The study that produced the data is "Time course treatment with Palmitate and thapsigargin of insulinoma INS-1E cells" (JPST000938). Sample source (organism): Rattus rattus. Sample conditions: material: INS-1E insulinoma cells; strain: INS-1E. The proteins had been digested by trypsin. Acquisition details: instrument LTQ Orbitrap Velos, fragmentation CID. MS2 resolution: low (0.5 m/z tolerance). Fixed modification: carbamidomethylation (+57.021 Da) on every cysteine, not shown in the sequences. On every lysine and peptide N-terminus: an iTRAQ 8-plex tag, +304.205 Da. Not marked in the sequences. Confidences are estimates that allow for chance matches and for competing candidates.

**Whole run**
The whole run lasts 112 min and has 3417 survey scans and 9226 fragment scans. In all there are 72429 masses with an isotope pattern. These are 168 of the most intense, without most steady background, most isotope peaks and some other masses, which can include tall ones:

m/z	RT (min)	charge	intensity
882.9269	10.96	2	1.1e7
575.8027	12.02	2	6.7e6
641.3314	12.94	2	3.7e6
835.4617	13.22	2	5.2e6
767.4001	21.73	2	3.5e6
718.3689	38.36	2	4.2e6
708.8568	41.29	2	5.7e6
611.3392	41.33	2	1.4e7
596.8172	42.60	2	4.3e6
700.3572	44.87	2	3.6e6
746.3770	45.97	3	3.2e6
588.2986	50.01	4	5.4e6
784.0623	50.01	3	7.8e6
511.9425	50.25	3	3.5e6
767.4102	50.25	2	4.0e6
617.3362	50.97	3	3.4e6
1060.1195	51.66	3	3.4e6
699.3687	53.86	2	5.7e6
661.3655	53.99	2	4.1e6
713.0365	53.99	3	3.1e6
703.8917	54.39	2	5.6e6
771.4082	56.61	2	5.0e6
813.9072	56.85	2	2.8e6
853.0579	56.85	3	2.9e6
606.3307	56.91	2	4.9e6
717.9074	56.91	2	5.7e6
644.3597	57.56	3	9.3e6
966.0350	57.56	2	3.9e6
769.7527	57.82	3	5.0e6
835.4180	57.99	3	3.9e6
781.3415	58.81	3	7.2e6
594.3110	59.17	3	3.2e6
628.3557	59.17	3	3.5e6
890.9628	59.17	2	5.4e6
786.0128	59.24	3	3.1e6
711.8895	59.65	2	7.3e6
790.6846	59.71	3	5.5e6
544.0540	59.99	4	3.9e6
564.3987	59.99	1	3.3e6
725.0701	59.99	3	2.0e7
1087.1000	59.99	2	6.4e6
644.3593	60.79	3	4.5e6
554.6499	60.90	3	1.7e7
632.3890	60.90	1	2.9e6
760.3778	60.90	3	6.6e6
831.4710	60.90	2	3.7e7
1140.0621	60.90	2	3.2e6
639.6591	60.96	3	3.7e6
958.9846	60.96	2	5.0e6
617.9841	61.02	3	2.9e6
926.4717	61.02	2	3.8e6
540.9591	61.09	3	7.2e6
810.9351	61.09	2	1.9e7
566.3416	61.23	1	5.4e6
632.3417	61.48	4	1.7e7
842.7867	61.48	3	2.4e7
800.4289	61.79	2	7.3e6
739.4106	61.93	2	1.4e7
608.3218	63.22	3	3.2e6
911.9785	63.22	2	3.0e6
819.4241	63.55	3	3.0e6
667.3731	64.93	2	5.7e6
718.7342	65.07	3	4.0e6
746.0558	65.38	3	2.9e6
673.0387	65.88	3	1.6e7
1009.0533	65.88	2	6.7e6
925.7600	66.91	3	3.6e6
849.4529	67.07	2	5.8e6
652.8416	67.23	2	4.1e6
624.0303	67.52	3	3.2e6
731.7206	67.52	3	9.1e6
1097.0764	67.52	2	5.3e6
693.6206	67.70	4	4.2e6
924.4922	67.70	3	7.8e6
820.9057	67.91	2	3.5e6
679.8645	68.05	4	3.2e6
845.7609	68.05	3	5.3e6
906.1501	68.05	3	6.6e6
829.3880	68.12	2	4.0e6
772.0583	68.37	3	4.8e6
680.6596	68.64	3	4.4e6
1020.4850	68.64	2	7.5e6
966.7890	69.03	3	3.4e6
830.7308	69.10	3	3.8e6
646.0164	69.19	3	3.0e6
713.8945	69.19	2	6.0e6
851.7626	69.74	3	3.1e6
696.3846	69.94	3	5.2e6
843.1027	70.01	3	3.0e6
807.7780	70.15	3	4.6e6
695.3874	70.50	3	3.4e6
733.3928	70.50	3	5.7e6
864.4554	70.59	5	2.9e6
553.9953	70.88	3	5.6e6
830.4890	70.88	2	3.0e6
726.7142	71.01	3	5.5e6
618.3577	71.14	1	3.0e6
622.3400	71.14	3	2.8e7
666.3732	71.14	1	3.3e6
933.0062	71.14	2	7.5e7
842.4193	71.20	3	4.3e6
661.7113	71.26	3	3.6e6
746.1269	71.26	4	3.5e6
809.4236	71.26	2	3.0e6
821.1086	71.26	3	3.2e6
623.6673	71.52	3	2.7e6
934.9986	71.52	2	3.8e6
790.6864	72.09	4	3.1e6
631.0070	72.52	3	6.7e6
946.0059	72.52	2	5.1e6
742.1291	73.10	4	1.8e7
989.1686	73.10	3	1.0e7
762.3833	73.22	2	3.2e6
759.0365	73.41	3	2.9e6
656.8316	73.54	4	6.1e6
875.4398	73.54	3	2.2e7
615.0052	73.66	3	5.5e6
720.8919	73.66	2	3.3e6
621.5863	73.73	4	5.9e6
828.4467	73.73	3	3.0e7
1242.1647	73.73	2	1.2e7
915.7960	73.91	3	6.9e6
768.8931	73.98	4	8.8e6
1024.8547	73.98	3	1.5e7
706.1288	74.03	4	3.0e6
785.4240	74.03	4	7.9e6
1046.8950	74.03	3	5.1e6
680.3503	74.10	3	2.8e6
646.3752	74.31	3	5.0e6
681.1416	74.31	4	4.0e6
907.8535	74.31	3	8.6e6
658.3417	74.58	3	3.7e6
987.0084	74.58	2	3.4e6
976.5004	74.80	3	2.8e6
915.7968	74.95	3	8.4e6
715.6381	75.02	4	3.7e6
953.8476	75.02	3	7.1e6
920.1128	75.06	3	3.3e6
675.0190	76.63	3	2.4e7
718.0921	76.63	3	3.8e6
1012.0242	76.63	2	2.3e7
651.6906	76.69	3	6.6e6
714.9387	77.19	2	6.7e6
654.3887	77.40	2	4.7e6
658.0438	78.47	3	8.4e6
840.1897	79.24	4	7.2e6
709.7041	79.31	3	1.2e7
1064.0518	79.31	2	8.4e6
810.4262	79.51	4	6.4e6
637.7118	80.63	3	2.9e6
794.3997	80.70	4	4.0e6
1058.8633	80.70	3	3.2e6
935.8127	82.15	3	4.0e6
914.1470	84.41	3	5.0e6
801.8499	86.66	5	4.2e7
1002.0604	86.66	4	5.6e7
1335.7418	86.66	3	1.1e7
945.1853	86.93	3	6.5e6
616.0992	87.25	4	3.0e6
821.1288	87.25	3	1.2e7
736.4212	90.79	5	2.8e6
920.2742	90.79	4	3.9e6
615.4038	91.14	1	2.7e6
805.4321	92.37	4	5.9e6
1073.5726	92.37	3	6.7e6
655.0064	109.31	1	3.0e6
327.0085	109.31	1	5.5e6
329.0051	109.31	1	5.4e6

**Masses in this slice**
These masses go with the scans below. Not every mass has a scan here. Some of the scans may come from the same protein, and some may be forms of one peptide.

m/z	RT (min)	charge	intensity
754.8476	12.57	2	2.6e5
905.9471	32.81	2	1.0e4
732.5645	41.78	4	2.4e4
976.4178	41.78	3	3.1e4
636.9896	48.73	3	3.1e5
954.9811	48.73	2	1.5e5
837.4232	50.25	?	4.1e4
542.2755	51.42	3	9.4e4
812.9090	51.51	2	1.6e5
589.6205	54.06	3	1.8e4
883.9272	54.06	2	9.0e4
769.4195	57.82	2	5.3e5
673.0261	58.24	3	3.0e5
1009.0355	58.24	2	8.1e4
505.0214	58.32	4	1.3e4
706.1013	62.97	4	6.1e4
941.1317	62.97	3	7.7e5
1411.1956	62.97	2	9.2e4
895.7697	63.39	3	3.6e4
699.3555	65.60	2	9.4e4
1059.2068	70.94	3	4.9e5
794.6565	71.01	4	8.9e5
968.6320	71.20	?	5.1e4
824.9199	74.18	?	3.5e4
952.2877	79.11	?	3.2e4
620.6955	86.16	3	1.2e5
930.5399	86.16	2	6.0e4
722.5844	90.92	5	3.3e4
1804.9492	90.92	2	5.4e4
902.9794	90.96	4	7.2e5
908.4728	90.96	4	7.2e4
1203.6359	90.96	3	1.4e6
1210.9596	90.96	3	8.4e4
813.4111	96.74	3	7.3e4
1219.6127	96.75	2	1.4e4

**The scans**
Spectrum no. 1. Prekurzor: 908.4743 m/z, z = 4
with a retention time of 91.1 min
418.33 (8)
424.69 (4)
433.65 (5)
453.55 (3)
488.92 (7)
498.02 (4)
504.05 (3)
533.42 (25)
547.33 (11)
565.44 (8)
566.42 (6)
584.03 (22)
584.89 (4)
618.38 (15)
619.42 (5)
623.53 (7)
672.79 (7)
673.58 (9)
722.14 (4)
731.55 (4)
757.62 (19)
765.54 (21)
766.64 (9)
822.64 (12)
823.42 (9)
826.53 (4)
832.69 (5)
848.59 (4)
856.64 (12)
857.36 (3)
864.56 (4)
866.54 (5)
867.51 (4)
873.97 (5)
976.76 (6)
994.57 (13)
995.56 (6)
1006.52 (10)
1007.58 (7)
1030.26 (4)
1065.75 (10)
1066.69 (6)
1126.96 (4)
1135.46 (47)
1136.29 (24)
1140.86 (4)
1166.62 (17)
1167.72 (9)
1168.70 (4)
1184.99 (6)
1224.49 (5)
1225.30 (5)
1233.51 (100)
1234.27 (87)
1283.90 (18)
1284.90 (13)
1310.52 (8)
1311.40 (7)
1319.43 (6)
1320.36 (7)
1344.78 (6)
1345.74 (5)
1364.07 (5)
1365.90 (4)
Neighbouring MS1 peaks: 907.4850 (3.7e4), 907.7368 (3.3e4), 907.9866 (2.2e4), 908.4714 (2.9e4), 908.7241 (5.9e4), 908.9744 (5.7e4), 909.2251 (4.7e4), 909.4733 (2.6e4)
Peak labels: 1233.51 = y21++ | 1135.46 = y19++ | 533.42 = b7++ | 584.03 = b8++ | 765.54 = b4 | 1283.90 = y22++ | 1166.62 = b8 | 618.38 = b3 | 994.57 = b6 | 822.64 = y14-H2O++ | 547.33 = b2 | 1006.52 = y8 | 1065.75 = b7 | 1167.72 = b8 iso1 | 766.64 = b4 iso1 | 418.33 = b1 | 565.44 = y4 | 1007.58 = y8 iso1 | 1319.43 = y23++ | 1066.69 = b7 iso1 | 995.56 = b6 iso1 | 1344.78 = b10-H2O | 866.54 = b5 | 619.42 = b3 iso1 | 848.59 = b5-H2O | 1030.26 = y17++
ID: LEAFTQATPVPLEFVQQAQSLTPQDYNLR + a sodium ion in place of a proton (+21.982 Da) (site open) (90%)

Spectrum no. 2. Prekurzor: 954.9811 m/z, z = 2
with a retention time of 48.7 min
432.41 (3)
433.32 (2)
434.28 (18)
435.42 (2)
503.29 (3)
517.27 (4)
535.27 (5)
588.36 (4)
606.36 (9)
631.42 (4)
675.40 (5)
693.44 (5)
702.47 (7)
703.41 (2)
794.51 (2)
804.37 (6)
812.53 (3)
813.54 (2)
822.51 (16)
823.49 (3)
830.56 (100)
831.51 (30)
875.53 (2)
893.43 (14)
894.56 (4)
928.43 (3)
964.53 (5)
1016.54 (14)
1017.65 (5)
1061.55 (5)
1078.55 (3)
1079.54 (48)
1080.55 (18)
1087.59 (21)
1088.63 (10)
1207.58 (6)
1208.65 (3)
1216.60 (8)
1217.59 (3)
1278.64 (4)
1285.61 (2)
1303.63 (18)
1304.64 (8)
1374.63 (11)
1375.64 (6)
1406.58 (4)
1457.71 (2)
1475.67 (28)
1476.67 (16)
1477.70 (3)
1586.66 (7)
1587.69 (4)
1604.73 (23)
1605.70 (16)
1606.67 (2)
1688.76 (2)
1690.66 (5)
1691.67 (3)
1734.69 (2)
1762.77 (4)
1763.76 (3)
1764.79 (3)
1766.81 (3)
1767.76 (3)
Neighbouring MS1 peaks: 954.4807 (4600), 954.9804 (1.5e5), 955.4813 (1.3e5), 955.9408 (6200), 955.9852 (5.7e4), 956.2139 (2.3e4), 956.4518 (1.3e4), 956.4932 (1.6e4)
Peak labels: 830.56 = y9 | 1079.54 = b8 | 831.51 = y9 iso1 | 1475.67 = y16 | 1604.73 = b15-NH3 | 1087.59 = y12 | 434.28 = b1 | 1080.55 = b8 iso1 | 1303.63 = y14 | 1476.67 = y16 iso1 | 822.51 = b5 | 1605.70 = b15-NH3 iso1 | 1016.54 = y11 | 893.43 = b6 | 1374.63 = y15 | 1088.63 = y12 iso1 | 606.36 = b3 | 1304.64 = y14 iso1 | 1216.60 = y13 | 702.47 = y7 | 1375.64 = y15 iso1 | 804.37 = b5-H2O | 1207.58 = b10 | 1017.65 = y11 iso1 | 675.40 = b4-H2O | 693.44 = b4 | 964.53 = b7 | 1061.55 = b8-H2O | 894.56 = b6 iso1 | 517.27 = b2-H2O | 1278.64 = b11 | 1406.58 = b12 | 631.42 = y6 | 588.36 = b3-H2O | 823.49 = b5 iso1 | 1217.59 = y13 iso1 | 503.29 = y5 | 928.43 = y10-NH3 | 432.41 = y4 | 1208.65 = b10 iso1 | 812.53 = y9-H2O | 1477.70 = b13 | 703.41 = y7 iso1 | 875.53 = b6-H2O | 435.42 = b1 iso1 | 1285.61 = y14-H2O | 1457.71 = y16-H2O | 794.51 = a5
ID: ETASEAADGAAQASGLR (99%)

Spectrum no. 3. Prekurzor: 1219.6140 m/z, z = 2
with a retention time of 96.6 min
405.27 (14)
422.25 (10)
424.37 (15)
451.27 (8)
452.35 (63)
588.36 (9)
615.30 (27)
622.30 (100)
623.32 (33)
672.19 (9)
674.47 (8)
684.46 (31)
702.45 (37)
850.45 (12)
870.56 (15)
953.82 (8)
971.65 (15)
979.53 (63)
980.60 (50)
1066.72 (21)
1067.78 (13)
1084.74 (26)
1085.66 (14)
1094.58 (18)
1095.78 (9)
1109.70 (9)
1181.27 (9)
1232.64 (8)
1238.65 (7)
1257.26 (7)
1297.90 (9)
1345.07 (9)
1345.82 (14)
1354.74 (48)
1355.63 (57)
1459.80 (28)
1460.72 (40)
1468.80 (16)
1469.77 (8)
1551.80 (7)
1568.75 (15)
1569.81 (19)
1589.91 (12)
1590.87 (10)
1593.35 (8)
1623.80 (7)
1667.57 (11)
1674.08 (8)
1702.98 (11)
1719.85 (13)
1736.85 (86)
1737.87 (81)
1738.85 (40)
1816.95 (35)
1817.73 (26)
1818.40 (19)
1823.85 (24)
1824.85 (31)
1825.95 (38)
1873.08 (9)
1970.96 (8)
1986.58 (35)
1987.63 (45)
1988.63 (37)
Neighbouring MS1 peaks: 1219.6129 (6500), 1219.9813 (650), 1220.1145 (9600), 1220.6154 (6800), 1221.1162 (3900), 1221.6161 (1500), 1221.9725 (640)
Peak labels: 622.30 = y5 | 1736.85 = y15 | 1737.87 = y15 iso1 | 979.53 = y8 | 452.35 = b1 | 980.60 = y8 iso1 | 1354.74 = y11 | 702.45 = b3 | 1816.95 = b13 | 623.32 = y5 iso1 | 684.46 = b3-H2O | 1824.85 = y16 iso1 | 1459.80 = b10 | 615.30 = b2 | 1084.74 = b7 | 1823.85 = y16 | 1066.72 = b7-H2O | 1094.58 = y9 | 424.37 = a1 | 971.65 = b6 | 1568.75 = y13 | 870.56 = b5 | 1085.66 = b7 iso1 | 405.27 = y3-NH3 | 1067.78 = b7-H2O iso1 | 1719.85 = y15-NH3 | 850.45 = y7 | 422.25 = y3 | 674.47 = a3 | 953.82 = b6-H2O | 1551.80 = y13-NH3
ID: FYSPATIFIDEIDSICSR (99%)

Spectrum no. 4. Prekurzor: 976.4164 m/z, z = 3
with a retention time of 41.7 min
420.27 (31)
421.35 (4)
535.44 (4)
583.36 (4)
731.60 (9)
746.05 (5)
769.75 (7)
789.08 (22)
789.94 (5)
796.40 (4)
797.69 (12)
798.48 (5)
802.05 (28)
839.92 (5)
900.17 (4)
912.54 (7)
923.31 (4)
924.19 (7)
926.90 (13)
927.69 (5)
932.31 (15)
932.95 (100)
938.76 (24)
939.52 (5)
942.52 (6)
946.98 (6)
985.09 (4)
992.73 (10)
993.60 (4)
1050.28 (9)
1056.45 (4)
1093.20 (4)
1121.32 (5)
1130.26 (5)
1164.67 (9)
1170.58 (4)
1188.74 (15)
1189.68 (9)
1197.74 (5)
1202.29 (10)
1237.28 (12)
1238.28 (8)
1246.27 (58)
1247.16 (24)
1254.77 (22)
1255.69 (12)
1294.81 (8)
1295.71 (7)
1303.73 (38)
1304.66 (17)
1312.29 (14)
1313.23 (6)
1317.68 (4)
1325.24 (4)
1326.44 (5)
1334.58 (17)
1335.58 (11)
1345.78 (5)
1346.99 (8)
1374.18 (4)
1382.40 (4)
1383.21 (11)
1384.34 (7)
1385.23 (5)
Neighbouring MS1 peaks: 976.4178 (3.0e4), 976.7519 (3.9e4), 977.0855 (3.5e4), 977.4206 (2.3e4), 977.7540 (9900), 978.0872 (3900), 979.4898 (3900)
Peak labels: 420.27 = b1 | 802.05 = b19+++ | 1254.77 = y22++ | 1334.58 = b10 | 797.69 = y13++ | 1335.58 = b10 iso1 | 1202.29 = b19++ | 942.52 = b6 | 746.05 = b11++ | 583.36 = b2 | 421.35 = b1 iso1
ID: DYSGSQGGYDRYSGGNYRDNYDN (99%)

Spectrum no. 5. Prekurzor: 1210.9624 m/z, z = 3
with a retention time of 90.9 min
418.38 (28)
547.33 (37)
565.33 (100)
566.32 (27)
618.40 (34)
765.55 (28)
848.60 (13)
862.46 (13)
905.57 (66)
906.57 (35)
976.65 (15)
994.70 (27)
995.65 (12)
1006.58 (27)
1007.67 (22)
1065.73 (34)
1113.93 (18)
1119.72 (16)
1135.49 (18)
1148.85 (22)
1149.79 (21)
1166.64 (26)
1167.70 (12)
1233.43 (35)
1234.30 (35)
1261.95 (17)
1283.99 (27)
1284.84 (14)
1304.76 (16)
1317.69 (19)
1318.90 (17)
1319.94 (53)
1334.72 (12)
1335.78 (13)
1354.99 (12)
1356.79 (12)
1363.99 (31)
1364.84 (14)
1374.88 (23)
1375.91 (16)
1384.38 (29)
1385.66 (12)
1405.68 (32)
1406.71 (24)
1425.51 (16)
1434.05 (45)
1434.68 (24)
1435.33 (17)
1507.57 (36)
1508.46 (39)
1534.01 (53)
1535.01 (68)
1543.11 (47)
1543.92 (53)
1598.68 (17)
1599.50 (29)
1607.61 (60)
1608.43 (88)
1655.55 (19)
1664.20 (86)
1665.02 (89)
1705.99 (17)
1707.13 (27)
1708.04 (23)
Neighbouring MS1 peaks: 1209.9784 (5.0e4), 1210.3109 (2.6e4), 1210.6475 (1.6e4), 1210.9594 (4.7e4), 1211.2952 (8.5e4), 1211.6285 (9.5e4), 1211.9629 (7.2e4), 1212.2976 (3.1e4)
The same neutral mass as scan 1, at another charge and at about the same time. Shared peaks include scan 1's b6, b7, b8, y4, y8, y19++, y21++ and y22++.
Peak labels: 565.33 = y4 | 905.57 = y7 | 1607.61 = y28++ | 1534.01 = b25++ or y13 | 1543.11 = y27++ | 1434.05 = y25++ | 547.33 = b2 or y4-H2O | 1507.57 = y26++ | 906.57 = y7 iso1 | 1233.43 = y21++ | 618.40 = b3 | 1065.73 = b7 | 1405.68 = y12 | 1363.99 = b22++ | 765.55 = b4 | 418.38 = b1 | 1006.58 = y8 | 1283.99 = y22++ | 994.70 = b6 | 566.32 = y4 iso1 | 1166.64 = b8 | 1406.71 = y12 iso1 | 1317.69 = y11-NH3 | 1113.93 = b17++ | 1135.49 = y19++ | 1705.99 = b13-H2O | 1119.72 = y9 | 976.65 = b6-H2O or b15-H2O++ | 848.60 = b5-H2O | 1335.78 = y11 iso1 | 1354.99 = b22-H2O++ | 995.65 = b6 iso1 | 1167.70 = b8 iso1 | 1334.72 = y11
ID: LEAFTQATPVPLEFVQQAQSLTPQDYNLR and a sodium ion in place of a proton (+21.982 Da), position not fixed by the fragments (90%)

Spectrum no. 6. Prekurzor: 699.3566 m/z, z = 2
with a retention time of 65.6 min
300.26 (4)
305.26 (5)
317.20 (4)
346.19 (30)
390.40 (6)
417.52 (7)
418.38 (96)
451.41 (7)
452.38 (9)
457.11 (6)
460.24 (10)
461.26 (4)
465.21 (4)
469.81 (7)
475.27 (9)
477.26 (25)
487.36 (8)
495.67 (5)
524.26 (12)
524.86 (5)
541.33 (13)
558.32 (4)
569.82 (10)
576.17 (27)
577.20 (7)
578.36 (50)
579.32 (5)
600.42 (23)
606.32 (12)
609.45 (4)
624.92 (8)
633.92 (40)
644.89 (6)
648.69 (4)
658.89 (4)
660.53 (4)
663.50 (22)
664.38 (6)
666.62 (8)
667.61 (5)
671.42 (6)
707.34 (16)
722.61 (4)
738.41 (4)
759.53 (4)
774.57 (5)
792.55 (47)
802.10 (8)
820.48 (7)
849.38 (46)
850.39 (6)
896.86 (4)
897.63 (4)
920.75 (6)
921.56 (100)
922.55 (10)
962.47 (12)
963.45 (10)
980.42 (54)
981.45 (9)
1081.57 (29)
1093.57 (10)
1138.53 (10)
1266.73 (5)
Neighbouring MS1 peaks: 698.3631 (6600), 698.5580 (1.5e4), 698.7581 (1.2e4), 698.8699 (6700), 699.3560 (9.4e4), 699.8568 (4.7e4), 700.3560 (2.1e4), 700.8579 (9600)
Peak labels: 921.56 = b5 | 418.38 = b1 | 980.42 = y8 | 578.36 = b2 | 792.55 = b4 | 1081.57 = b6 | 477.26 = y4 | 663.50 = a3 | 707.34 = y6 | 606.32 = y5 | 962.47 = y8-H2O | 1138.53 = b7 | 460.24 = y4-NH3 | 922.55 = b5 iso1 | 981.45 = y8 iso1 | 820.48 = y7 | 390.40 = a1 | 579.32 = b2 iso1 | 774.57 = b4-H2O | 1266.73 = b8 | 317.20 = y3 | 300.26 = y3-NH3
ID: ICITECGQL (99%)

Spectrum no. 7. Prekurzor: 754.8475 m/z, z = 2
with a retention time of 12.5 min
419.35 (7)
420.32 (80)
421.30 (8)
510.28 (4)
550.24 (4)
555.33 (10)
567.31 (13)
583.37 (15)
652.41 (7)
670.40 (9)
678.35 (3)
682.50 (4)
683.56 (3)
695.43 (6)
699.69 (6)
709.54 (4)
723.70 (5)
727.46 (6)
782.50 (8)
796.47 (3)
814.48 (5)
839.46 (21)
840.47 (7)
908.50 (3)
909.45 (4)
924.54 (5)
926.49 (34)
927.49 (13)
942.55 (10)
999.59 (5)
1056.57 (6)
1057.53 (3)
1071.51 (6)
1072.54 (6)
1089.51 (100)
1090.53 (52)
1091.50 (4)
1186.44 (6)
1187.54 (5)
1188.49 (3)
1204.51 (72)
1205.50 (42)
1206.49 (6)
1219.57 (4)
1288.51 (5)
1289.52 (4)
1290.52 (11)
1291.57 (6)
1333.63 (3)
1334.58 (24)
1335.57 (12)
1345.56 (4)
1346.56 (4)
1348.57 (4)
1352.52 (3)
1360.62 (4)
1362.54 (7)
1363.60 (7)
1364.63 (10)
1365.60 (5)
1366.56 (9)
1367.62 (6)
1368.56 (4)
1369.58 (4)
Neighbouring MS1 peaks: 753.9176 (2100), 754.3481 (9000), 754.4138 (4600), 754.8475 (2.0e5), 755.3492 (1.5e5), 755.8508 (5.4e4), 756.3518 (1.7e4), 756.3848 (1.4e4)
Compared with scan 4, the neutral mass is about 1418.55 Da lighter. The peaks in common include scan 4's b1, b2, b6 and b10.
Peak labels: 1089.51 = y10 | 420.32 = b1 | 1090.53 = y10 iso1 | 926.49 = y9 | 1334.58 = b10 | 839.46 = y8 | 583.37 = b2 | 567.31 = y5 | 927.49 = y9 iso1 | 1335.57 = b10 iso1 | 942.55 = b6 | 555.33 = a2 | 670.40 = b3 | 421.30 = b1 iso1 | 782.50 = y7 | 652.41 = b3-H2O | 840.47 = y8 iso1 | 1056.57 = b8 | 727.46 = b4 | 1071.51 = y10-H2O | 695.43 = y6 | 924.54 = b6-H2O | 814.48 = b5 | 999.59 = b7 | 1219.57 = b9 | 909.45 = y9-NH3 | 550.24 = y5-NH3 | 709.54 = b4-H2O | 510.28 = y4 | 678.35 = y6-NH3 | 796.47 = b5-H2O | 908.50 = y9-H2O | 1057.53 = b8 iso1
ID: DYSGSQGGYDR (99%)

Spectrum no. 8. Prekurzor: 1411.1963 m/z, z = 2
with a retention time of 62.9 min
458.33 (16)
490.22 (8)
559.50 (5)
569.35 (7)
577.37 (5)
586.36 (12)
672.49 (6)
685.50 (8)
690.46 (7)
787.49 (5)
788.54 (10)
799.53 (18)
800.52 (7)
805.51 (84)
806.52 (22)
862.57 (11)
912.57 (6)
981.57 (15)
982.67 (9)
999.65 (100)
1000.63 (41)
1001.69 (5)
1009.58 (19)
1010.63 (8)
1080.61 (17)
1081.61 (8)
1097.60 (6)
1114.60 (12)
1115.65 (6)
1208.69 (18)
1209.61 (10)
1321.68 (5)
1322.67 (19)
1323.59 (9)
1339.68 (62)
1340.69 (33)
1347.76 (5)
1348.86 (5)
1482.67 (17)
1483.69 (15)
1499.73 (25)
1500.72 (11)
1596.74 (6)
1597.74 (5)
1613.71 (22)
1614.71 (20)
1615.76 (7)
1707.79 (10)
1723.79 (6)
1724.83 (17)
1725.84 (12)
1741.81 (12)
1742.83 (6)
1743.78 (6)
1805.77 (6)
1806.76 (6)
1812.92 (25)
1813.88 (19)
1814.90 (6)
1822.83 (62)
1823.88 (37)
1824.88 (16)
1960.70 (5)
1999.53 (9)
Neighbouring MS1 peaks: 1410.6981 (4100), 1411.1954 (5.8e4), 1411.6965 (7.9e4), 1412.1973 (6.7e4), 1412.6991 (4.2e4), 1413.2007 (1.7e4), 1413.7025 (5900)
Peak labels: 999.65 = y9 | 805.51 = b5 | 1339.68 = y12 | 1822.83 = b14 | 1000.63 = y9 iso1 | 1823.88 = b14 iso1 | 1340.69 = y12 iso1 | 1812.92 = y16 | 1499.73 = y13 | 806.52 = b5 iso1 | 1613.71 = y14 | 1614.71 = y14 iso1 | 1322.67 = b10 | 1009.58 = b7 | 1813.88 = y16 iso1 | 1208.69 = b9 | 799.53 = y7 | 1080.61 = b8 | 1482.67 = b11 | 1724.83 = y15-NH3 | 458.33 = y4 | 981.57 = a7 or y9-H2O | 1483.69 = b11 iso1 | 586.36 = y5 | 1741.81 = y15 | 1114.60 = y10 | 1725.84 = y15-NH3 iso1 | 1500.72 = y13 iso1 | 862.57 = b6 | 1209.61 = b9 iso1 | 1707.79 = b13 | 788.54 = b5-NH3 | 1323.59 = b10 iso1 | 1081.61 = b8 iso1 | 685.50 = y6 | 490.22 = b2 | 1010.63 = b7 iso1 | 690.46 = b4 | 569.35 = y5-NH3 | 800.52 = y7 iso1 | 1742.83 = y15 iso1 | 1806.76 = b14-NH3 iso1 | 1115.65 = y10 iso1 | 1097.60 = y10-NH3 | 1596.74 = y14-NH3 | 1805.77 = b14-NH3 | 1723.79 = y15-H2O | 672.49 = b4-H2O | 912.57 = y8 | 577.37 = b3 | 1321.68 = y12-H2O | 1597.74 = y14-NH3 iso1 | 787.49 = b5-H2O | 559.50 = b3-H2O
ID: ANSLDGFAQNCPQDSINVQPVSR (99%)

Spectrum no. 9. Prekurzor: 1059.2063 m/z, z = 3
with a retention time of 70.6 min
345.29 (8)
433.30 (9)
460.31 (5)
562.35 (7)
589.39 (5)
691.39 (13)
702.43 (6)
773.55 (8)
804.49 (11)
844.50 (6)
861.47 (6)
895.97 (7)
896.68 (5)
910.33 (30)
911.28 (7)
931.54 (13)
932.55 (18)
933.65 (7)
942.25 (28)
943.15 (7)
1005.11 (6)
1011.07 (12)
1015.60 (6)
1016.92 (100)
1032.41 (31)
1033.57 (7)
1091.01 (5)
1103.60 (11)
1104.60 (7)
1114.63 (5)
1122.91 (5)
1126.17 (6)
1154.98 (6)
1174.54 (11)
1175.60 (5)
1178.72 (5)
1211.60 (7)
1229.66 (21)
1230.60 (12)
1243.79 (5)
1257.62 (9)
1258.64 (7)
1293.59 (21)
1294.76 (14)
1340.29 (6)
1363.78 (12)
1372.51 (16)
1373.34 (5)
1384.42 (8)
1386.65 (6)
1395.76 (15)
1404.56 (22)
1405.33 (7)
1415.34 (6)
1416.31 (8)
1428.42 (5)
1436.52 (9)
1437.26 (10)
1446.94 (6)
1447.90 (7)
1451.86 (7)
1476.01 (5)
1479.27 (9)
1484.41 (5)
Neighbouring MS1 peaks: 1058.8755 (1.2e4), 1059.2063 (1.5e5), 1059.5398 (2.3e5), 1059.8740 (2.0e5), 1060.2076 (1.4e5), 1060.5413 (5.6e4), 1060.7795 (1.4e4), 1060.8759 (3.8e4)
Peak labels: 1032.41 = y10 | 942.25 = y15++ | 1293.59 = b9 | 932.55 = b6 | 1372.51 = y23++ | 1294.76 = b9 iso1 | 691.39 = b3 | 931.54 = y9 | 1103.60 = y11 | 1174.54 = y12 | 804.49 = b4 | 433.30 = b1 | 1416.31 = b21++ | 345.29 = y3 | 773.55 = y7 | 933.65 = b6 iso1 | 1104.60 = y11 iso1 | 562.35 = b2 | 1033.57 = y10 iso1 | 1451.86 = b22++ | 1015.60 = y10-NH3 | 861.47 = b5 | 702.43 = y6 | 1175.60 = y12 iso1 | 460.31 = y4 | 589.39 = y5 | 1178.72 = b8
ID: QEELGAM[+15.9949]VDKEM[+15.9949]AATSAAIEDAVR (99%)

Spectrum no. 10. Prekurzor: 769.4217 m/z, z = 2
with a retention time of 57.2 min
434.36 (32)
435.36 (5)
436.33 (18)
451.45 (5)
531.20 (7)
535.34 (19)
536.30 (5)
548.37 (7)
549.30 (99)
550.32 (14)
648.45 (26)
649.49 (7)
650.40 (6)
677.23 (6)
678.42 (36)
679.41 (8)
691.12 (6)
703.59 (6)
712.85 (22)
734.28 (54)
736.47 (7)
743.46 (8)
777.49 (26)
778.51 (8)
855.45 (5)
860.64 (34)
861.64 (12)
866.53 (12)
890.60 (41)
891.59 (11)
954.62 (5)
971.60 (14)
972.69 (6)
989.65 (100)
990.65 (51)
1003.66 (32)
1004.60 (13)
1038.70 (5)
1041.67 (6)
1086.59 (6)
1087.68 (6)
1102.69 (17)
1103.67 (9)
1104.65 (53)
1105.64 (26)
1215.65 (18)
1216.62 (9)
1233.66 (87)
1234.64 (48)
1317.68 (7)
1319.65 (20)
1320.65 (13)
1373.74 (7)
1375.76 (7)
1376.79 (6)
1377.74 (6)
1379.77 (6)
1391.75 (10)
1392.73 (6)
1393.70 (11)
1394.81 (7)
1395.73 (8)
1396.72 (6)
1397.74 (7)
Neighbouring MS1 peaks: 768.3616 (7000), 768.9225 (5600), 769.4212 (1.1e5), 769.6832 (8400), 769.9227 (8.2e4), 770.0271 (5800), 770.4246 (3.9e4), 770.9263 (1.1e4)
Peak labels: 989.65 = y9 | 549.30 = b2 | 1104.65 = y10 | 990.65 = y9 iso1 | 890.60 = b5 | 678.42 = b3 | 860.64 = y8 | 1003.66 = b6 | 434.36 = b1 | 1105.64 = y10 iso1 | 777.49 = b4 | 648.45 = y6 | 535.34 = y5 | 436.33 = y4 | 1102.69 = b7 | 550.32 = b2 iso1 | 971.60 = y9-H2O | 1004.60 = b6 iso1 | 861.64 = y8 iso1 | 891.59 = b5 iso1 | 1103.67 = b7 iso1 | 778.51 = b4 iso1 | 679.41 = b3 iso1 | 743.46 = y7-H2O | 649.49 = y6 iso1 | 1086.59 = y10-H2O | 536.30 = y5 iso1 | 435.36 = b1 iso1
ID: EDEVLLVSSSR (99%)

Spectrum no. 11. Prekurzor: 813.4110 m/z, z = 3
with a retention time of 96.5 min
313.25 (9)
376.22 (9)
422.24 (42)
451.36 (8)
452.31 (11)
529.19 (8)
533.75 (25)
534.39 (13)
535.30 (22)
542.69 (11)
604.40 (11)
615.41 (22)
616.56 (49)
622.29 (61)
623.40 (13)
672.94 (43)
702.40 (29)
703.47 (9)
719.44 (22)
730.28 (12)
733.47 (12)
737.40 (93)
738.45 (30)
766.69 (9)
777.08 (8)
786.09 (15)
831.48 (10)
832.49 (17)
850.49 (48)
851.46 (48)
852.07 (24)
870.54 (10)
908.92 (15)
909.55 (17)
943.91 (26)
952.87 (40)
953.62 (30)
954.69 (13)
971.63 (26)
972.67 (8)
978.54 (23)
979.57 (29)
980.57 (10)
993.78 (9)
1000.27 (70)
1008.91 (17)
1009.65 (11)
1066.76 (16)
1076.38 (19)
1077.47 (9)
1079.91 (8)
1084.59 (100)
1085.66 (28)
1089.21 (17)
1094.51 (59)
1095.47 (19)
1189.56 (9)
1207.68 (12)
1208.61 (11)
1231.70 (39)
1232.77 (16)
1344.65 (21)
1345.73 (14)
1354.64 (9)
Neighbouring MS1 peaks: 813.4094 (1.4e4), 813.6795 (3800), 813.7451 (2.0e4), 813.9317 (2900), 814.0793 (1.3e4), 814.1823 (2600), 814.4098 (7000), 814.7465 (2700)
The same neutral mass as scan 3, at another charge and at about the same time. The peaks in common include scan 3's b6, b7, y3, y5, y7, y8, y9 and y11.
Peak labels: 1084.59 = b7 | 737.40 = y6 | 1000.27 = b15-H2O++ | 622.29 = y5 | 1094.51 = y9 | 616.56 = b8++ | 850.49 = y7 | 672.94 = b9++ | 422.24 = y3 | 952.87 = b14++ | 1231.70 = b8 | 738.45 = y6 iso1 | 702.40 = b3 | 979.57 = y8 | 1085.66 = b7 iso1 | 971.63 = b6 | 615.41 = b2 | 535.30 = y4 | 1344.65 = b9 | 1095.47 = y9 iso1 | 832.49 = y7-H2O | 1089.21 = b16++ | 1232.77 = b8 iso1 | 908.92 = b13++ | 786.09 = b11-H2O++ | 1345.73 = b9 iso1 | 623.40 = y5 iso1 | 1207.68 = y10 | 452.31 = b1 | 604.40 = y10++ or y5-H2O | 1208.61 = y10 iso1 | 980.57 = y8 iso1 | 870.54 = b5 | 703.47 = b3 iso1 | 1189.56 = y10-H2O | 1354.64 = y11 | 972.67 = b6 iso1 | 1079.91 = b16-H2O++
ID: FYSPATIFIDEIDSICSR (99%)

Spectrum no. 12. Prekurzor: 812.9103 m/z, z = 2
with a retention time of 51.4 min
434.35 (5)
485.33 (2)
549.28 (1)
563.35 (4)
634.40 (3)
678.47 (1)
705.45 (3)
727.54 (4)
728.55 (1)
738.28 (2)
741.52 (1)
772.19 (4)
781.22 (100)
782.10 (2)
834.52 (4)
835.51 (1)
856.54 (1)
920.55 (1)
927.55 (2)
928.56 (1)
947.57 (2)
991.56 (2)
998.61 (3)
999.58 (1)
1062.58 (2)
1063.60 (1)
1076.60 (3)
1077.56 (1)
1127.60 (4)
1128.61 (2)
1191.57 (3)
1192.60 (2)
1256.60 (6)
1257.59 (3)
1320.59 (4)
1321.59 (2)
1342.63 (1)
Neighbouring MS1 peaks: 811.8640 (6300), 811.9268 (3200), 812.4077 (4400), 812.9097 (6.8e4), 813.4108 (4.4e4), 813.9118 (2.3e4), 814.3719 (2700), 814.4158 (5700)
Peak labels: 434.35 = b1 | 563.35 = b2 | 834.52 = b5 | 634.40 = b3 | 1076.60 = b7 | 705.45 = b4 | 1191.57 = y10 | 1062.58 = y9 | 947.57 = b6 | 1192.60 = y10 iso1 | 1077.56 = b7 iso1 | 835.51 = b5 iso1 | 1063.60 = y9 iso1
ID: EEAAEIEQM[+15.9949]VR (90%)

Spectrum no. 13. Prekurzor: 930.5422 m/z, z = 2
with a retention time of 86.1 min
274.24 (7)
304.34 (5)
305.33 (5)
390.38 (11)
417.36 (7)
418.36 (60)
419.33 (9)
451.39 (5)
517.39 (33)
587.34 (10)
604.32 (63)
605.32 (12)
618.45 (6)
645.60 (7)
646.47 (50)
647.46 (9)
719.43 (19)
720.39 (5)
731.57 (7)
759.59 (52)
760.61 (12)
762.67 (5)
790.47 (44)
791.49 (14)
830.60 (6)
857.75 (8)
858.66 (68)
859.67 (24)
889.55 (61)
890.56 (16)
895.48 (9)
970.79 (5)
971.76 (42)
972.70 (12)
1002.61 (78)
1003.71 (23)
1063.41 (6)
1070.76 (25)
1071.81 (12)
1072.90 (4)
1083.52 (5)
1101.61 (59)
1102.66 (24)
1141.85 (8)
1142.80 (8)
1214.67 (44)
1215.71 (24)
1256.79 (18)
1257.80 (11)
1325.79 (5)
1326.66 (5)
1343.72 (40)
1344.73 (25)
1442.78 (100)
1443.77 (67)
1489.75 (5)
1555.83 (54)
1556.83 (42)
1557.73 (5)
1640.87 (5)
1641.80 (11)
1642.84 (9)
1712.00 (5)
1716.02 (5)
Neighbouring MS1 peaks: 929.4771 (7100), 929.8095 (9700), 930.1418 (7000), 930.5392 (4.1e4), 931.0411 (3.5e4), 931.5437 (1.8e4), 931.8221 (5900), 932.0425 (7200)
Peak labels: 1442.78 = y13 | 1002.61 = y9 | 858.66 = b5 | 1443.77 = y13 iso1 | 604.32 = y5 | 889.55 = y8 | 418.36 = b1 | 1101.61 = y10 | 759.59 = b4 | 646.47 = b3 | 1214.67 = y11 | 790.47 = y7 | 971.76 = b6 | 1343.72 = y12 | 517.39 = b2 | 1344.73 = y12 iso1 | 1070.76 = b7 | 859.67 = b5 iso1 | 1215.71 = y11 iso1 | 1102.66 = y10 iso1 | 1003.71 = y9 iso1 | 719.43 = y6 | 1256.79 = b9 | 890.56 = y8 iso1 | 791.49 = y7 iso1 | 972.70 = b6 iso1 | 605.32 = y5 iso1 | 1071.81 = b7 iso1 | 760.61 = b4 iso1 | 390.38 = a1 | 1257.80 = b9 iso1 | 587.34 = y5-NH3 | 647.46 = b3 iso1 | 419.33 = b1 iso1 | 1141.85 = b8 | 731.57 = a4 | 274.24 = y2 | 830.60 = a5 | 618.45 = a3 | 1326.66 = y12-NH3 | 720.39 = y6 iso1 | 1325.79 = y12-H2O | 1083.52 = y10-H2O
ID: IVELVIVADNSEVR (99%)

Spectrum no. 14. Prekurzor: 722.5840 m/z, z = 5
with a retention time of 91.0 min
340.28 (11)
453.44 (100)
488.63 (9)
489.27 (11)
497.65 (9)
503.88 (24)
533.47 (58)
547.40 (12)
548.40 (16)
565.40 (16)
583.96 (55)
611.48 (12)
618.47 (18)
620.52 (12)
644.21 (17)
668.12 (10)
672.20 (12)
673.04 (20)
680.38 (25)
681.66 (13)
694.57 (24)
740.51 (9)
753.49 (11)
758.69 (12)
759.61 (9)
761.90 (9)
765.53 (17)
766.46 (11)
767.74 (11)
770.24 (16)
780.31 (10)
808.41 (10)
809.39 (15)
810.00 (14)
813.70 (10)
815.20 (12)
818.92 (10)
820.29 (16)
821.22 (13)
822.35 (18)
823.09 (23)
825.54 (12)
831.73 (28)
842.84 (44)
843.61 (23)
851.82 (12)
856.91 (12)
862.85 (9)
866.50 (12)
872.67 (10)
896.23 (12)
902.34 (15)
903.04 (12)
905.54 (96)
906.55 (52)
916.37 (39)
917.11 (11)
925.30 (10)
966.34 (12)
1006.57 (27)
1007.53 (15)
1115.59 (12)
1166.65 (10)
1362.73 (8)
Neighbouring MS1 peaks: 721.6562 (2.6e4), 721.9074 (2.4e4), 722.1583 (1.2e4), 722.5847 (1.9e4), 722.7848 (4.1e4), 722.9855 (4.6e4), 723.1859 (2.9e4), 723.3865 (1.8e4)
Relative to scan 5, the neutral mass is about 21.98 Da lighter. Shared peaks include that scan's b3, b4, b8, y4, y7 and y8.
Peak labels: 453.44 = y7++ | 905.54 = y7 | 533.47 = b7++ | 583.96 = b8++ | 906.55 = y7 iso1 | 916.37 = b14-H2O++ | 831.73 = y14++ | 1006.57 = y8 | 680.38 = y5 | 503.88 = y8++ | 618.47 = b3 | 765.53 = b4 | 565.40 = y4 | 548.40 = y4-NH3 | 1007.53 = y8 iso1 | 547.40 = b2 | 866.50 = b5 | 668.12 = y11++ | 808.41 = y6 | 1166.65 = b8 | 925.30 = b14++
ID: LEAFTQATPVPLEFVQQAQSLTPQDYNLR (99%)

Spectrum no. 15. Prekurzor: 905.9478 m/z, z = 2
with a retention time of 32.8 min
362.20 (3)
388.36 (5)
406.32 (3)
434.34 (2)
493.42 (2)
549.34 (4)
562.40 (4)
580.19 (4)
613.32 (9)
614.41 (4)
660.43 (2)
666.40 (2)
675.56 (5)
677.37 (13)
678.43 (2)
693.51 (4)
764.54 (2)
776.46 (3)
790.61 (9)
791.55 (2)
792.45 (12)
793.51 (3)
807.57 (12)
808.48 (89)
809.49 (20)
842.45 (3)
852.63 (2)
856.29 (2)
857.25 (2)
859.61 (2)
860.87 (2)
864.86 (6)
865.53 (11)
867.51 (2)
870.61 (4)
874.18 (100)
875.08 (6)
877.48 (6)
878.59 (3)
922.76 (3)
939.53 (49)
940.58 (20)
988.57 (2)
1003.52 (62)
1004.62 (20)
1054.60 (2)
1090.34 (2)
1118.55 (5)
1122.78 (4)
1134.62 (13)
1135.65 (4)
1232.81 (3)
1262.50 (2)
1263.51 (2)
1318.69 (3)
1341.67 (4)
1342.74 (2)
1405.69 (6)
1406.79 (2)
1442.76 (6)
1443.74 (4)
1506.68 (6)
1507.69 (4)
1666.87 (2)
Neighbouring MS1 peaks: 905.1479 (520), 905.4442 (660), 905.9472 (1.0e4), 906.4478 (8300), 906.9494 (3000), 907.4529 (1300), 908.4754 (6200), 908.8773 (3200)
Peak labels: 808.48 = b5 | 1003.52 = y9 | 809.49 = b5 iso1 | 1004.62 = y9 iso1 | 1134.62 = b8 | 677.37 = y6 | 792.45 = y7 | 790.61 = b5-H2O | 877.48 = a6 | 1405.69 = y13 | 675.56 = b4-H2O | 1118.55 = y10 | 693.51 = b4 | 1135.65 = b8 iso1 | 562.40 = b3-H2O | 549.34 = y5 | 362.20 = y3-NH3 | 793.51 = y7 iso1 | 1318.69 = y12 | 406.32 = b1 | 678.43 = y6 iso1 | 1406.79 = y13 iso1 | 791.55 = b5-H2O iso1 | 493.42 = b2
ID: TSSLDPNDQVAM[+15.9949]GR (99%)

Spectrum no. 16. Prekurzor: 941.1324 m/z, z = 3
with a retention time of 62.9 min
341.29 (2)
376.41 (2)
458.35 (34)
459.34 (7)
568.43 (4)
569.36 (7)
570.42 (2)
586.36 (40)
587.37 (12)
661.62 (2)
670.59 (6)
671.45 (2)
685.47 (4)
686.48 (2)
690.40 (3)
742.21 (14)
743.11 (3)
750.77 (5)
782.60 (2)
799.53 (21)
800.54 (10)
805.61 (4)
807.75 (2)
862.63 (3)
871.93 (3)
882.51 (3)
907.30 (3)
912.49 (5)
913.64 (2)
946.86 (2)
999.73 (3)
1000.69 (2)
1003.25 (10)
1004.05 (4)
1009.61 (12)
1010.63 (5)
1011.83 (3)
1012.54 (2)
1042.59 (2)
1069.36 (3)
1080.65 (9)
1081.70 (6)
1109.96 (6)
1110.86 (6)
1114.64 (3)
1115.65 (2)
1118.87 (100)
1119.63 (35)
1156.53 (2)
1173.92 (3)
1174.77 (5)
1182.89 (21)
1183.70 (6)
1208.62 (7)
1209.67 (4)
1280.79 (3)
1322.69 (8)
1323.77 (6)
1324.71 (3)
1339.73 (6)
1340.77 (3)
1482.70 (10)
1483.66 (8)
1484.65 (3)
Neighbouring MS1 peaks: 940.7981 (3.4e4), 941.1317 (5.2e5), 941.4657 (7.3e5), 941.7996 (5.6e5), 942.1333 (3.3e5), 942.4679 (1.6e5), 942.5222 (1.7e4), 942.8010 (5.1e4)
The same neutral mass as scan 8, at another charge and at about the same time. The peaks in common include that scan's b11, y4, y5, y6, y7, y9, y10 and y12.
Peak labels: 1118.87 = b18++ | 586.36 = y5 | 458.35 = y4 | 1182.89 = b19++ | 799.53 = y7 | 742.21 = b11++ | 1009.61 = b7 | 587.37 = y5 iso1 | 1003.25 = b16-H2O++ | 1482.70 = b11 | 800.54 = y7 iso1 | 1080.65 = b8 | 1483.66 = b11 iso1 | 1322.69 = b10 | 1208.62 = b9 | 569.36 = y5-NH3 | 459.34 = y4 iso1 | 1339.73 = y12 | 1323.77 = b10 iso1 | 670.59 = y12++ | 1081.70 = b8 iso1 | 1010.63 = b7 iso1 | 1209.67 = b9 iso1 | 568.43 = y5-H2O | 685.47 = y6 | 805.61 = b5 | 690.40 = b4 | 1340.77 = y12 iso1 | 1280.79 = b21++ | 999.73 = y9 | 1114.64 = y10 | 686.48 = y6 iso1 | 570.42 = y5-NH3 iso1 | 1115.65 = y10 iso1 | 1000.69 = y9 iso1
ID: ANSLDGFAQNCPQDSINVQPVSR (99%)

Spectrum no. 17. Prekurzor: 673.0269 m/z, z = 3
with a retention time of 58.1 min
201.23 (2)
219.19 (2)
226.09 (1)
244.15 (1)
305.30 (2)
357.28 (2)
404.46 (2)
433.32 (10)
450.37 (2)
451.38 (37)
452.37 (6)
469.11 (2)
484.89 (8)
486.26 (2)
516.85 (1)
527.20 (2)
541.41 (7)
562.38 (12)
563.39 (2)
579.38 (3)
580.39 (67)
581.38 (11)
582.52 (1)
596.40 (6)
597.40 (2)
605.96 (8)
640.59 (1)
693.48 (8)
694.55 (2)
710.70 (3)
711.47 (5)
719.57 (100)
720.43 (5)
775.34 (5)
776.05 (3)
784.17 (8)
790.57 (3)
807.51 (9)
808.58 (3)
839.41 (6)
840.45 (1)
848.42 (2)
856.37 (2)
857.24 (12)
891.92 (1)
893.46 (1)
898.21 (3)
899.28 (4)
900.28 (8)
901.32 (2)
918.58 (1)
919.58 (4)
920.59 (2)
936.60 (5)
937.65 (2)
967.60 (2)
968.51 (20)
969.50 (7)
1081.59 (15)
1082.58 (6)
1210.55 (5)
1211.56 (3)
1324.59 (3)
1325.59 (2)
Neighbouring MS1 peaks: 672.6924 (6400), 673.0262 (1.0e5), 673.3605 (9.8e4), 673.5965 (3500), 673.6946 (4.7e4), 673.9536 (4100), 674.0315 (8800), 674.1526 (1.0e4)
Peak labels: 719.57 = b9++ | 580.39 = y2 | 451.38 = y1 | 968.51 = b5 | 1081.59 = b6 | 562.38 = y2-H2O | 581.38 = y2 iso1 | 433.32 = b1 | 807.51 = y4 | 605.96 = b7++ | 693.48 = y3 | 484.89 = b5++ | 969.50 = b5 iso1 | 541.41 = b6++ | 596.40 = b2 | 1082.58 = b6 iso1 | 452.37 = y1 iso1 | 839.41 = b4 | 936.60 = y5 | 1210.55 = b7 | 919.58 = y5-NH3 | 579.38 = b2-NH3 | 790.57 = y4-NH3 | 1324.59 = b8 | 1211.56 = b7 iso1 | 808.58 = y4 iso1 | 469.11 = y5++ | 597.40 = b2 iso1 | 563.39 = y2-H2O iso1 | 694.55 = y3 iso1 | 920.59 = y5-NH3 iso1 | 1325.59 = b8 iso1 | 937.65 = y5 iso1 | 840.45 = b4 iso1
ID: QYDQEIENLEK (99%)

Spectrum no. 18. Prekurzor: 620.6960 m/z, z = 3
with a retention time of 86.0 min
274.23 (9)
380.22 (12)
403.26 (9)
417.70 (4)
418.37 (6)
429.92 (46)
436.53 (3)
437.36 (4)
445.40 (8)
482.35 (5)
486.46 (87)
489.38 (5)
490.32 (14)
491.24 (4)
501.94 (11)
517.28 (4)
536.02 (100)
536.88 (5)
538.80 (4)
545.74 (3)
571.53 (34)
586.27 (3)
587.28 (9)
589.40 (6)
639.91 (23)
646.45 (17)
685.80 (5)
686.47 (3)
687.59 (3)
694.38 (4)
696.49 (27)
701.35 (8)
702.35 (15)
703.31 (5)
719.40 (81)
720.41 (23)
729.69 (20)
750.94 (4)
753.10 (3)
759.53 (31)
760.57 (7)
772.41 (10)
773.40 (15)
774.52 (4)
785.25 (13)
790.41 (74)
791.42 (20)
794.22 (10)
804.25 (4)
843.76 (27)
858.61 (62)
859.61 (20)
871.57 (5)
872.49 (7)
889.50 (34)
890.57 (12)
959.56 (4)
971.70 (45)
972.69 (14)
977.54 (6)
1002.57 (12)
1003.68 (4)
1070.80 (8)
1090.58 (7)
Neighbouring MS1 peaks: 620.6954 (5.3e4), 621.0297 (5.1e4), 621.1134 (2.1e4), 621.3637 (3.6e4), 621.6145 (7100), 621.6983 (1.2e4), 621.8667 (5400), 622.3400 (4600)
Same neutral mass as scan 13, at another charge and at about the same time. Shared peaks include that scan's b5, b6, b7, y2, y6, y7, y8 and y9.
Peak labels: 536.02 = b7++ | 486.46 = b6++ | 719.40 = y6 | 790.41 = y7 | 858.61 = b5 | 429.92 = b5++ | 971.70 = b6 | 571.53 = b8++ | 889.50 = y8 | 759.53 = b4 | 843.76 = b13++ | 720.41 = y6 iso1 | 729.69 = b11++ | 791.42 = y7 iso1 | 859.61 = b5 iso1 | 646.45 = b3 | 702.35 = y6-NH3 | 773.40 = y7-NH3 | 490.32 = y4 | 972.69 = b6 iso1 | 785.25 = b12-H2O++ | 890.57 = y8 iso1 | 1002.57 = y9 | 501.94 = y9++ | 794.22 = b12++ | 772.41 = y7-H2O | 274.23 = y2 | 403.26 = y3 | 587.28 = y5-NH3 | 1070.80 = b7 | 445.40 = y8++ | 701.35 = y6-H2O | 760.57 = b4 iso1 | 872.49 = y8-NH3 | 418.37 = b1 | 703.31 = y6-NH3 iso1 | 489.38 = a2 | 1003.68 = y9 iso1 | 774.52 = y7-NH3 iso1 | 517.28 = b2 | 491.24 = y4 iso1 | 586.27 = y5-H2O
ID: IVELVIVADNSEVR (99%)

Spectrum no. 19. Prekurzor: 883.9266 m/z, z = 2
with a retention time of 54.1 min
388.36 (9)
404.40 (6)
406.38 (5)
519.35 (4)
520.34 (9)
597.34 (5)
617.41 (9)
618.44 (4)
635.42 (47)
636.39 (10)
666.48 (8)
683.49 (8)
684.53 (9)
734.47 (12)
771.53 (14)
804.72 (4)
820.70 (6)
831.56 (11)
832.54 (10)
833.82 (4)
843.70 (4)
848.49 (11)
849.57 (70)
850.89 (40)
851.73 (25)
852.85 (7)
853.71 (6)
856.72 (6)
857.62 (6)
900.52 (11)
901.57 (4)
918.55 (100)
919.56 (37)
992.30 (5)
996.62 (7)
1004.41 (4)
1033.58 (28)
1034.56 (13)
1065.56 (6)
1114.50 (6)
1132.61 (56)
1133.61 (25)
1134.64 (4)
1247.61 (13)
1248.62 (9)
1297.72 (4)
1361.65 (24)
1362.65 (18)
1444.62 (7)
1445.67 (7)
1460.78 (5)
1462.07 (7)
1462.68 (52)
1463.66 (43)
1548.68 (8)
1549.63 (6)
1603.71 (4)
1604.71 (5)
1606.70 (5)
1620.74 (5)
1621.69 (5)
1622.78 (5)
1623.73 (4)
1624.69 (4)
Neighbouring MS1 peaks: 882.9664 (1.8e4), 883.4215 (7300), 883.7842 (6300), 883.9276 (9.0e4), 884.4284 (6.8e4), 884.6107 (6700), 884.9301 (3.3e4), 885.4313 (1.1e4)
Peak labels: 918.55 = y8 | 849.57 = b5 | 1132.61 = y10 | 635.42 = b3 | 919.56 = y8 iso1 | 1033.58 = y9 | 1133.61 = y10 iso1 | 1361.65 = y12 | 1362.65 = y12 iso1 | 771.53 = y7 | 1247.61 = y11 | 1034.56 = y9 iso1 | 734.47 = b4 | 831.56 = b5-H2O | 900.52 = y8-H2O | 636.39 = b3 iso1 | 684.53 = y6 | 1248.62 = y11 iso1 | 617.41 = b3-H2O | 520.34 = b2 | 666.48 = y6-H2O | 996.62 = b6 | 1065.56 = b7-H2O | 597.34 = y5 | 406.38 = b1
ID: TNDVDFSSSTFSR (99%)

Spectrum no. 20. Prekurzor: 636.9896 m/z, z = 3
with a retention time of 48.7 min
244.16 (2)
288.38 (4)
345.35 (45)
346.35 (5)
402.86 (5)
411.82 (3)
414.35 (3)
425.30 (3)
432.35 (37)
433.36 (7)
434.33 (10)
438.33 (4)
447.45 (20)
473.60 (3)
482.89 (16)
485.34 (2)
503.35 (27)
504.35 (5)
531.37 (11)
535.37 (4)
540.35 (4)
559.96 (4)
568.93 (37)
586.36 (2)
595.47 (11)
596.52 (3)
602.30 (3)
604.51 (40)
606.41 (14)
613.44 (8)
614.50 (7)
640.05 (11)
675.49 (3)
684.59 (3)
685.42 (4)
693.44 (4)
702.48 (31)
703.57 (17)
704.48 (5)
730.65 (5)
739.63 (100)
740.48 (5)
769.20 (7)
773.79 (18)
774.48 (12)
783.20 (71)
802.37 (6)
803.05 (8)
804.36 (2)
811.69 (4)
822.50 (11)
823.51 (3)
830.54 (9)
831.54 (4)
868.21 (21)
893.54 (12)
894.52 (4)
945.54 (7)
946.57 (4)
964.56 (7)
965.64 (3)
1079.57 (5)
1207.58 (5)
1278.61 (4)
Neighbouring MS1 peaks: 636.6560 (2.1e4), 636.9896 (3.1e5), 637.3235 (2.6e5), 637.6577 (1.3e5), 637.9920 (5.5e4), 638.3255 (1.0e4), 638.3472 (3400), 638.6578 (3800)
Same neutral mass as scan 2, in a different charge state and at about the same time. Shared peaks include that scan's b7, b8, b10, b11, y4, y5, y7 and y9.
Peak labels: 739.63 = b13++ | 783.20 = b14++ | 345.35 = y3 | 604.51 = b10++ | 432.35 = y4 | 568.93 = b9++ | 702.48 = y7 | 503.35 = y5 | 868.21 = b16++ | 447.45 = b6++ | 703.57 = y7 iso1 | 482.89 = b7++ | 606.41 = b3 | 893.54 = b6 | 822.50 = b5 | 531.37 = b8-H2O++ | 595.47 = b10-H2O++ | 640.05 = b11++ | 434.33 = b1 | 830.54 = y9 | 613.44 = y6-H2O | 433.36 = y4 iso1 | 964.56 = b7 | 945.54 = y10 | 504.35 = y5 iso1 | 1079.57 = b8 | 1207.58 = b10 | 1278.61 = b11 | 693.44 = b4 | 559.96 = b9-H2O++ | 288.38 = y2 | 685.42 = y7-NH3 | 831.54 = y9 iso1 | 540.35 = b8++ | 535.37 = b2 | 894.52 = b6 iso1 | 823.51 = b5 iso1 | 414.35 = y4-H2O | 675.49 = b4-H2O | 965.64 = b7 iso1 | 485.34 = y5-H2O
ID: ETASEAADGAAQASGLR (99%)

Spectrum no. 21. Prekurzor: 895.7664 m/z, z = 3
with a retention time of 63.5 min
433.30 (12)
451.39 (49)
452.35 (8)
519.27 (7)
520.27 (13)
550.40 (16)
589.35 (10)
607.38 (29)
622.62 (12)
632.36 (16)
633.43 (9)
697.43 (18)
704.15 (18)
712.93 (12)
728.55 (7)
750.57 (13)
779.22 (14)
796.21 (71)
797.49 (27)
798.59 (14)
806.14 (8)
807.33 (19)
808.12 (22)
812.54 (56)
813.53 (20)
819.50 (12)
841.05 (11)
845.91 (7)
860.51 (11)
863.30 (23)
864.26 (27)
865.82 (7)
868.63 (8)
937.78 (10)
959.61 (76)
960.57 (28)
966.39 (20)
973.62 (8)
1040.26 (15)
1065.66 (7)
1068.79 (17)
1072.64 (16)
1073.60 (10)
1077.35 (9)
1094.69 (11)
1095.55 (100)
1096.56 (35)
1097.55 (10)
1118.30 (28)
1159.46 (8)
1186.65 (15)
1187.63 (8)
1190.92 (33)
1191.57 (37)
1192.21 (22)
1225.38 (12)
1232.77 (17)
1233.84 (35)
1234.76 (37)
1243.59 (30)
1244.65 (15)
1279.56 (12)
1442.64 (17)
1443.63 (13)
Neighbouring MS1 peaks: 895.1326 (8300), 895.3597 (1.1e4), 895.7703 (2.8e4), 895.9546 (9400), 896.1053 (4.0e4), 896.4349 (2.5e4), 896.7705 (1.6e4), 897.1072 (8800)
Peak labels: 1095.55 = b8 | 959.61 = y5 | 796.21 = y12++ | 812.54 = y4 | 451.39 = y1 | 1096.56 = b8 iso1 | 1243.59 = y9 | 607.38 = b4 | 1118.30 = b19++ or y18-H2O++ | 960.57 = y5 iso1 | 864.26 = b15++ | 813.53 = y4 iso1 | 966.39 = b7 | 807.33 = b14++ | 697.43 = y3 | 704.15 = y10++ | 1068.79 = b18++ | 1442.64 = b11 | 1072.64 = y6 | 550.40 = y2 | 1244.65 = y9 iso1 | 1186.65 = y8 | 1040.26 = y16++ | 779.22 = b13++ | 1443.63 = b11 iso1 | 520.27 = b3 | 750.57 = b12++ | 622.62 = y9++ | 1279.56 = b10 | 819.50 = b6 | 433.30 = b2 | 860.51 = y13++ | 1073.60 = y6 iso1 | 937.78 = b16++ | 589.35 = b4-H2O | 1187.63 = y8 iso1 | 452.35 = y1 iso1
ID: GASSPDM[+15.9949]EPSYGGGLFDM[+15.9949]VK (99%)

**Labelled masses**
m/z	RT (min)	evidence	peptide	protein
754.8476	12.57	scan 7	DYSGSQGGYDR	Rbm3
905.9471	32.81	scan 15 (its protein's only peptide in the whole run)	TSSLDPNDQVAM[+15.9949]GR	Aatf (rests on one peptide)
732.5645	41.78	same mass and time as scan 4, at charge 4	DYSGSQGGYDRYSGGNYRDNYDN	Rbm3
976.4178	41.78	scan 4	DYSGSQGGYDRYSGGNYRDNYDN	Rbm3
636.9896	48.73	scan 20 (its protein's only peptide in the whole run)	ETASEAADGAAQASGLR	Tpr (rests on one peptide)
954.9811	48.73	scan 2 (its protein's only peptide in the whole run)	ETASEAADGAAQASGLR	Tpr (rests on one peptide)
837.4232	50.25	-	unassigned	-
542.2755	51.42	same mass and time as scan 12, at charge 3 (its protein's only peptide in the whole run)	EEAAEIEQM[+15.9949]VR	Poll (rests on one peptide)
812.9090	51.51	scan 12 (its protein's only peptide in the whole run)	EEAAEIEQM[+15.9949]VR	Poll (rests on one peptide)
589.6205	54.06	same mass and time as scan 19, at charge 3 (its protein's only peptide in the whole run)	TNDVDFSSSTFSR	Zmym2 (rests on one peptide)
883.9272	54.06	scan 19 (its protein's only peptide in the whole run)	TNDVDFSSSTFSR	Zmym2 (rests on one peptide)
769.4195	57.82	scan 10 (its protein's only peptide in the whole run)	EDEVLLVSSSR	Nudt11 (rests on one peptide)
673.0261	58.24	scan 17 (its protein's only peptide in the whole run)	QYDQEIENLEK	Slk (rests on one peptide)
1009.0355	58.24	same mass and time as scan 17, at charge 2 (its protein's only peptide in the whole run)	QYDQEIENLEK	Slk (rests on one peptide)
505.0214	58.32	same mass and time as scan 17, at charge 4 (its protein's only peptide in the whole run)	QYDQEIENLEK	Slk (rests on one peptide)
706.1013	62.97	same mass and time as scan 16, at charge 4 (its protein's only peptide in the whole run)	ANSLDGFAQNCPQDSINVQPVSR	Sphkap (rests on one peptide)
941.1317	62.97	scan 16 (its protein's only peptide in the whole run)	ANSLDGFAQNCPQDSINVQPVSR	Sphkap (rests on one peptide)
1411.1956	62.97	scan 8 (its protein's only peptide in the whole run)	ANSLDGFAQNCPQDSINVQPVSR	Sphkap (rests on one peptide)
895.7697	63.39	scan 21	GASSPDM[+15.9949]EPSYGGGLFDM[+15.9949]VK	Dnajc6
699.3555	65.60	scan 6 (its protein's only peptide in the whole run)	ICITECGQL	Ranbp2 (rests on one peptide)
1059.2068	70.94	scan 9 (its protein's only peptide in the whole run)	QEELGAM[+15.9949]VDKEM[+15.9949]AATSAAIEDAVR	Hip1r (rests on one peptide)
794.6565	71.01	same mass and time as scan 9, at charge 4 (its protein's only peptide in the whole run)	QEELGAM[+15.9949]VDKEM[+15.9949]AATSAAIEDAVR	Hip1r (rests on one peptide)
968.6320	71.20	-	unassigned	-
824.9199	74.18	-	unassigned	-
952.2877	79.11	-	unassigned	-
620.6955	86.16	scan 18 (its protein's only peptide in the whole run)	IVELVIVADNSEVR	Adam15 (rests on one peptide)
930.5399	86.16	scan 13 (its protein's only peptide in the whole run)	IVELVIVADNSEVR	Adam15 (rests on one peptide)
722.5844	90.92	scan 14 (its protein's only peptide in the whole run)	LEAFTQATPVPLEFVQQAQSLTPQDYNLR	Prrc1 (rests on one peptide)
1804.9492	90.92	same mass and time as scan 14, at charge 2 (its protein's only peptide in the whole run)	LEAFTQATPVPLEFVQQAQSLTPQDYNLR	Prrc1 (rests on one peptide)
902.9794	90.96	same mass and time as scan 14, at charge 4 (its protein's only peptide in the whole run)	LEAFTQATPVPLEFVQQAQSLTPQDYNLR	Prrc1 (rests on one peptide)
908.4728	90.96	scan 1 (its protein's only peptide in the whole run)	LEAFTQATPVPLEFVQQAQSLTPQDYNLR with a sodium ion in place of a proton (+21.982 Da); the site is not settled	Prrc1 (rests on one peptide)
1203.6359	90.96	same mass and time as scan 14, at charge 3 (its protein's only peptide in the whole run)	LEAFTQATPVPLEFVQQAQSLTPQDYNLR	Prrc1 (rests on one peptide)
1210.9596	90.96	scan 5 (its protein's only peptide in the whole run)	LEAFTQATPVPLEFVQQAQSLTPQDYNLR, carrying a sodium ion in place of a proton (+21.982 Da) at an undetermined site	Prrc1 (rests on one peptide)
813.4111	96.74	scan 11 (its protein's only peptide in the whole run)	FYSPATIFIDEIDSICSR	Katna1 (rests on one peptide)
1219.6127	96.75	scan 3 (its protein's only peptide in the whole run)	FYSPATIFIDEIDSICSR	Katna1 (rests on one peptide)

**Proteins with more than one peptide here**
- Scans 4 and 7: 2 peptides of RNA-binding protein 3 (Rbm3, Q925G0, Rattus norvegicus). These scans cover residues 133-155 of its 155 residues.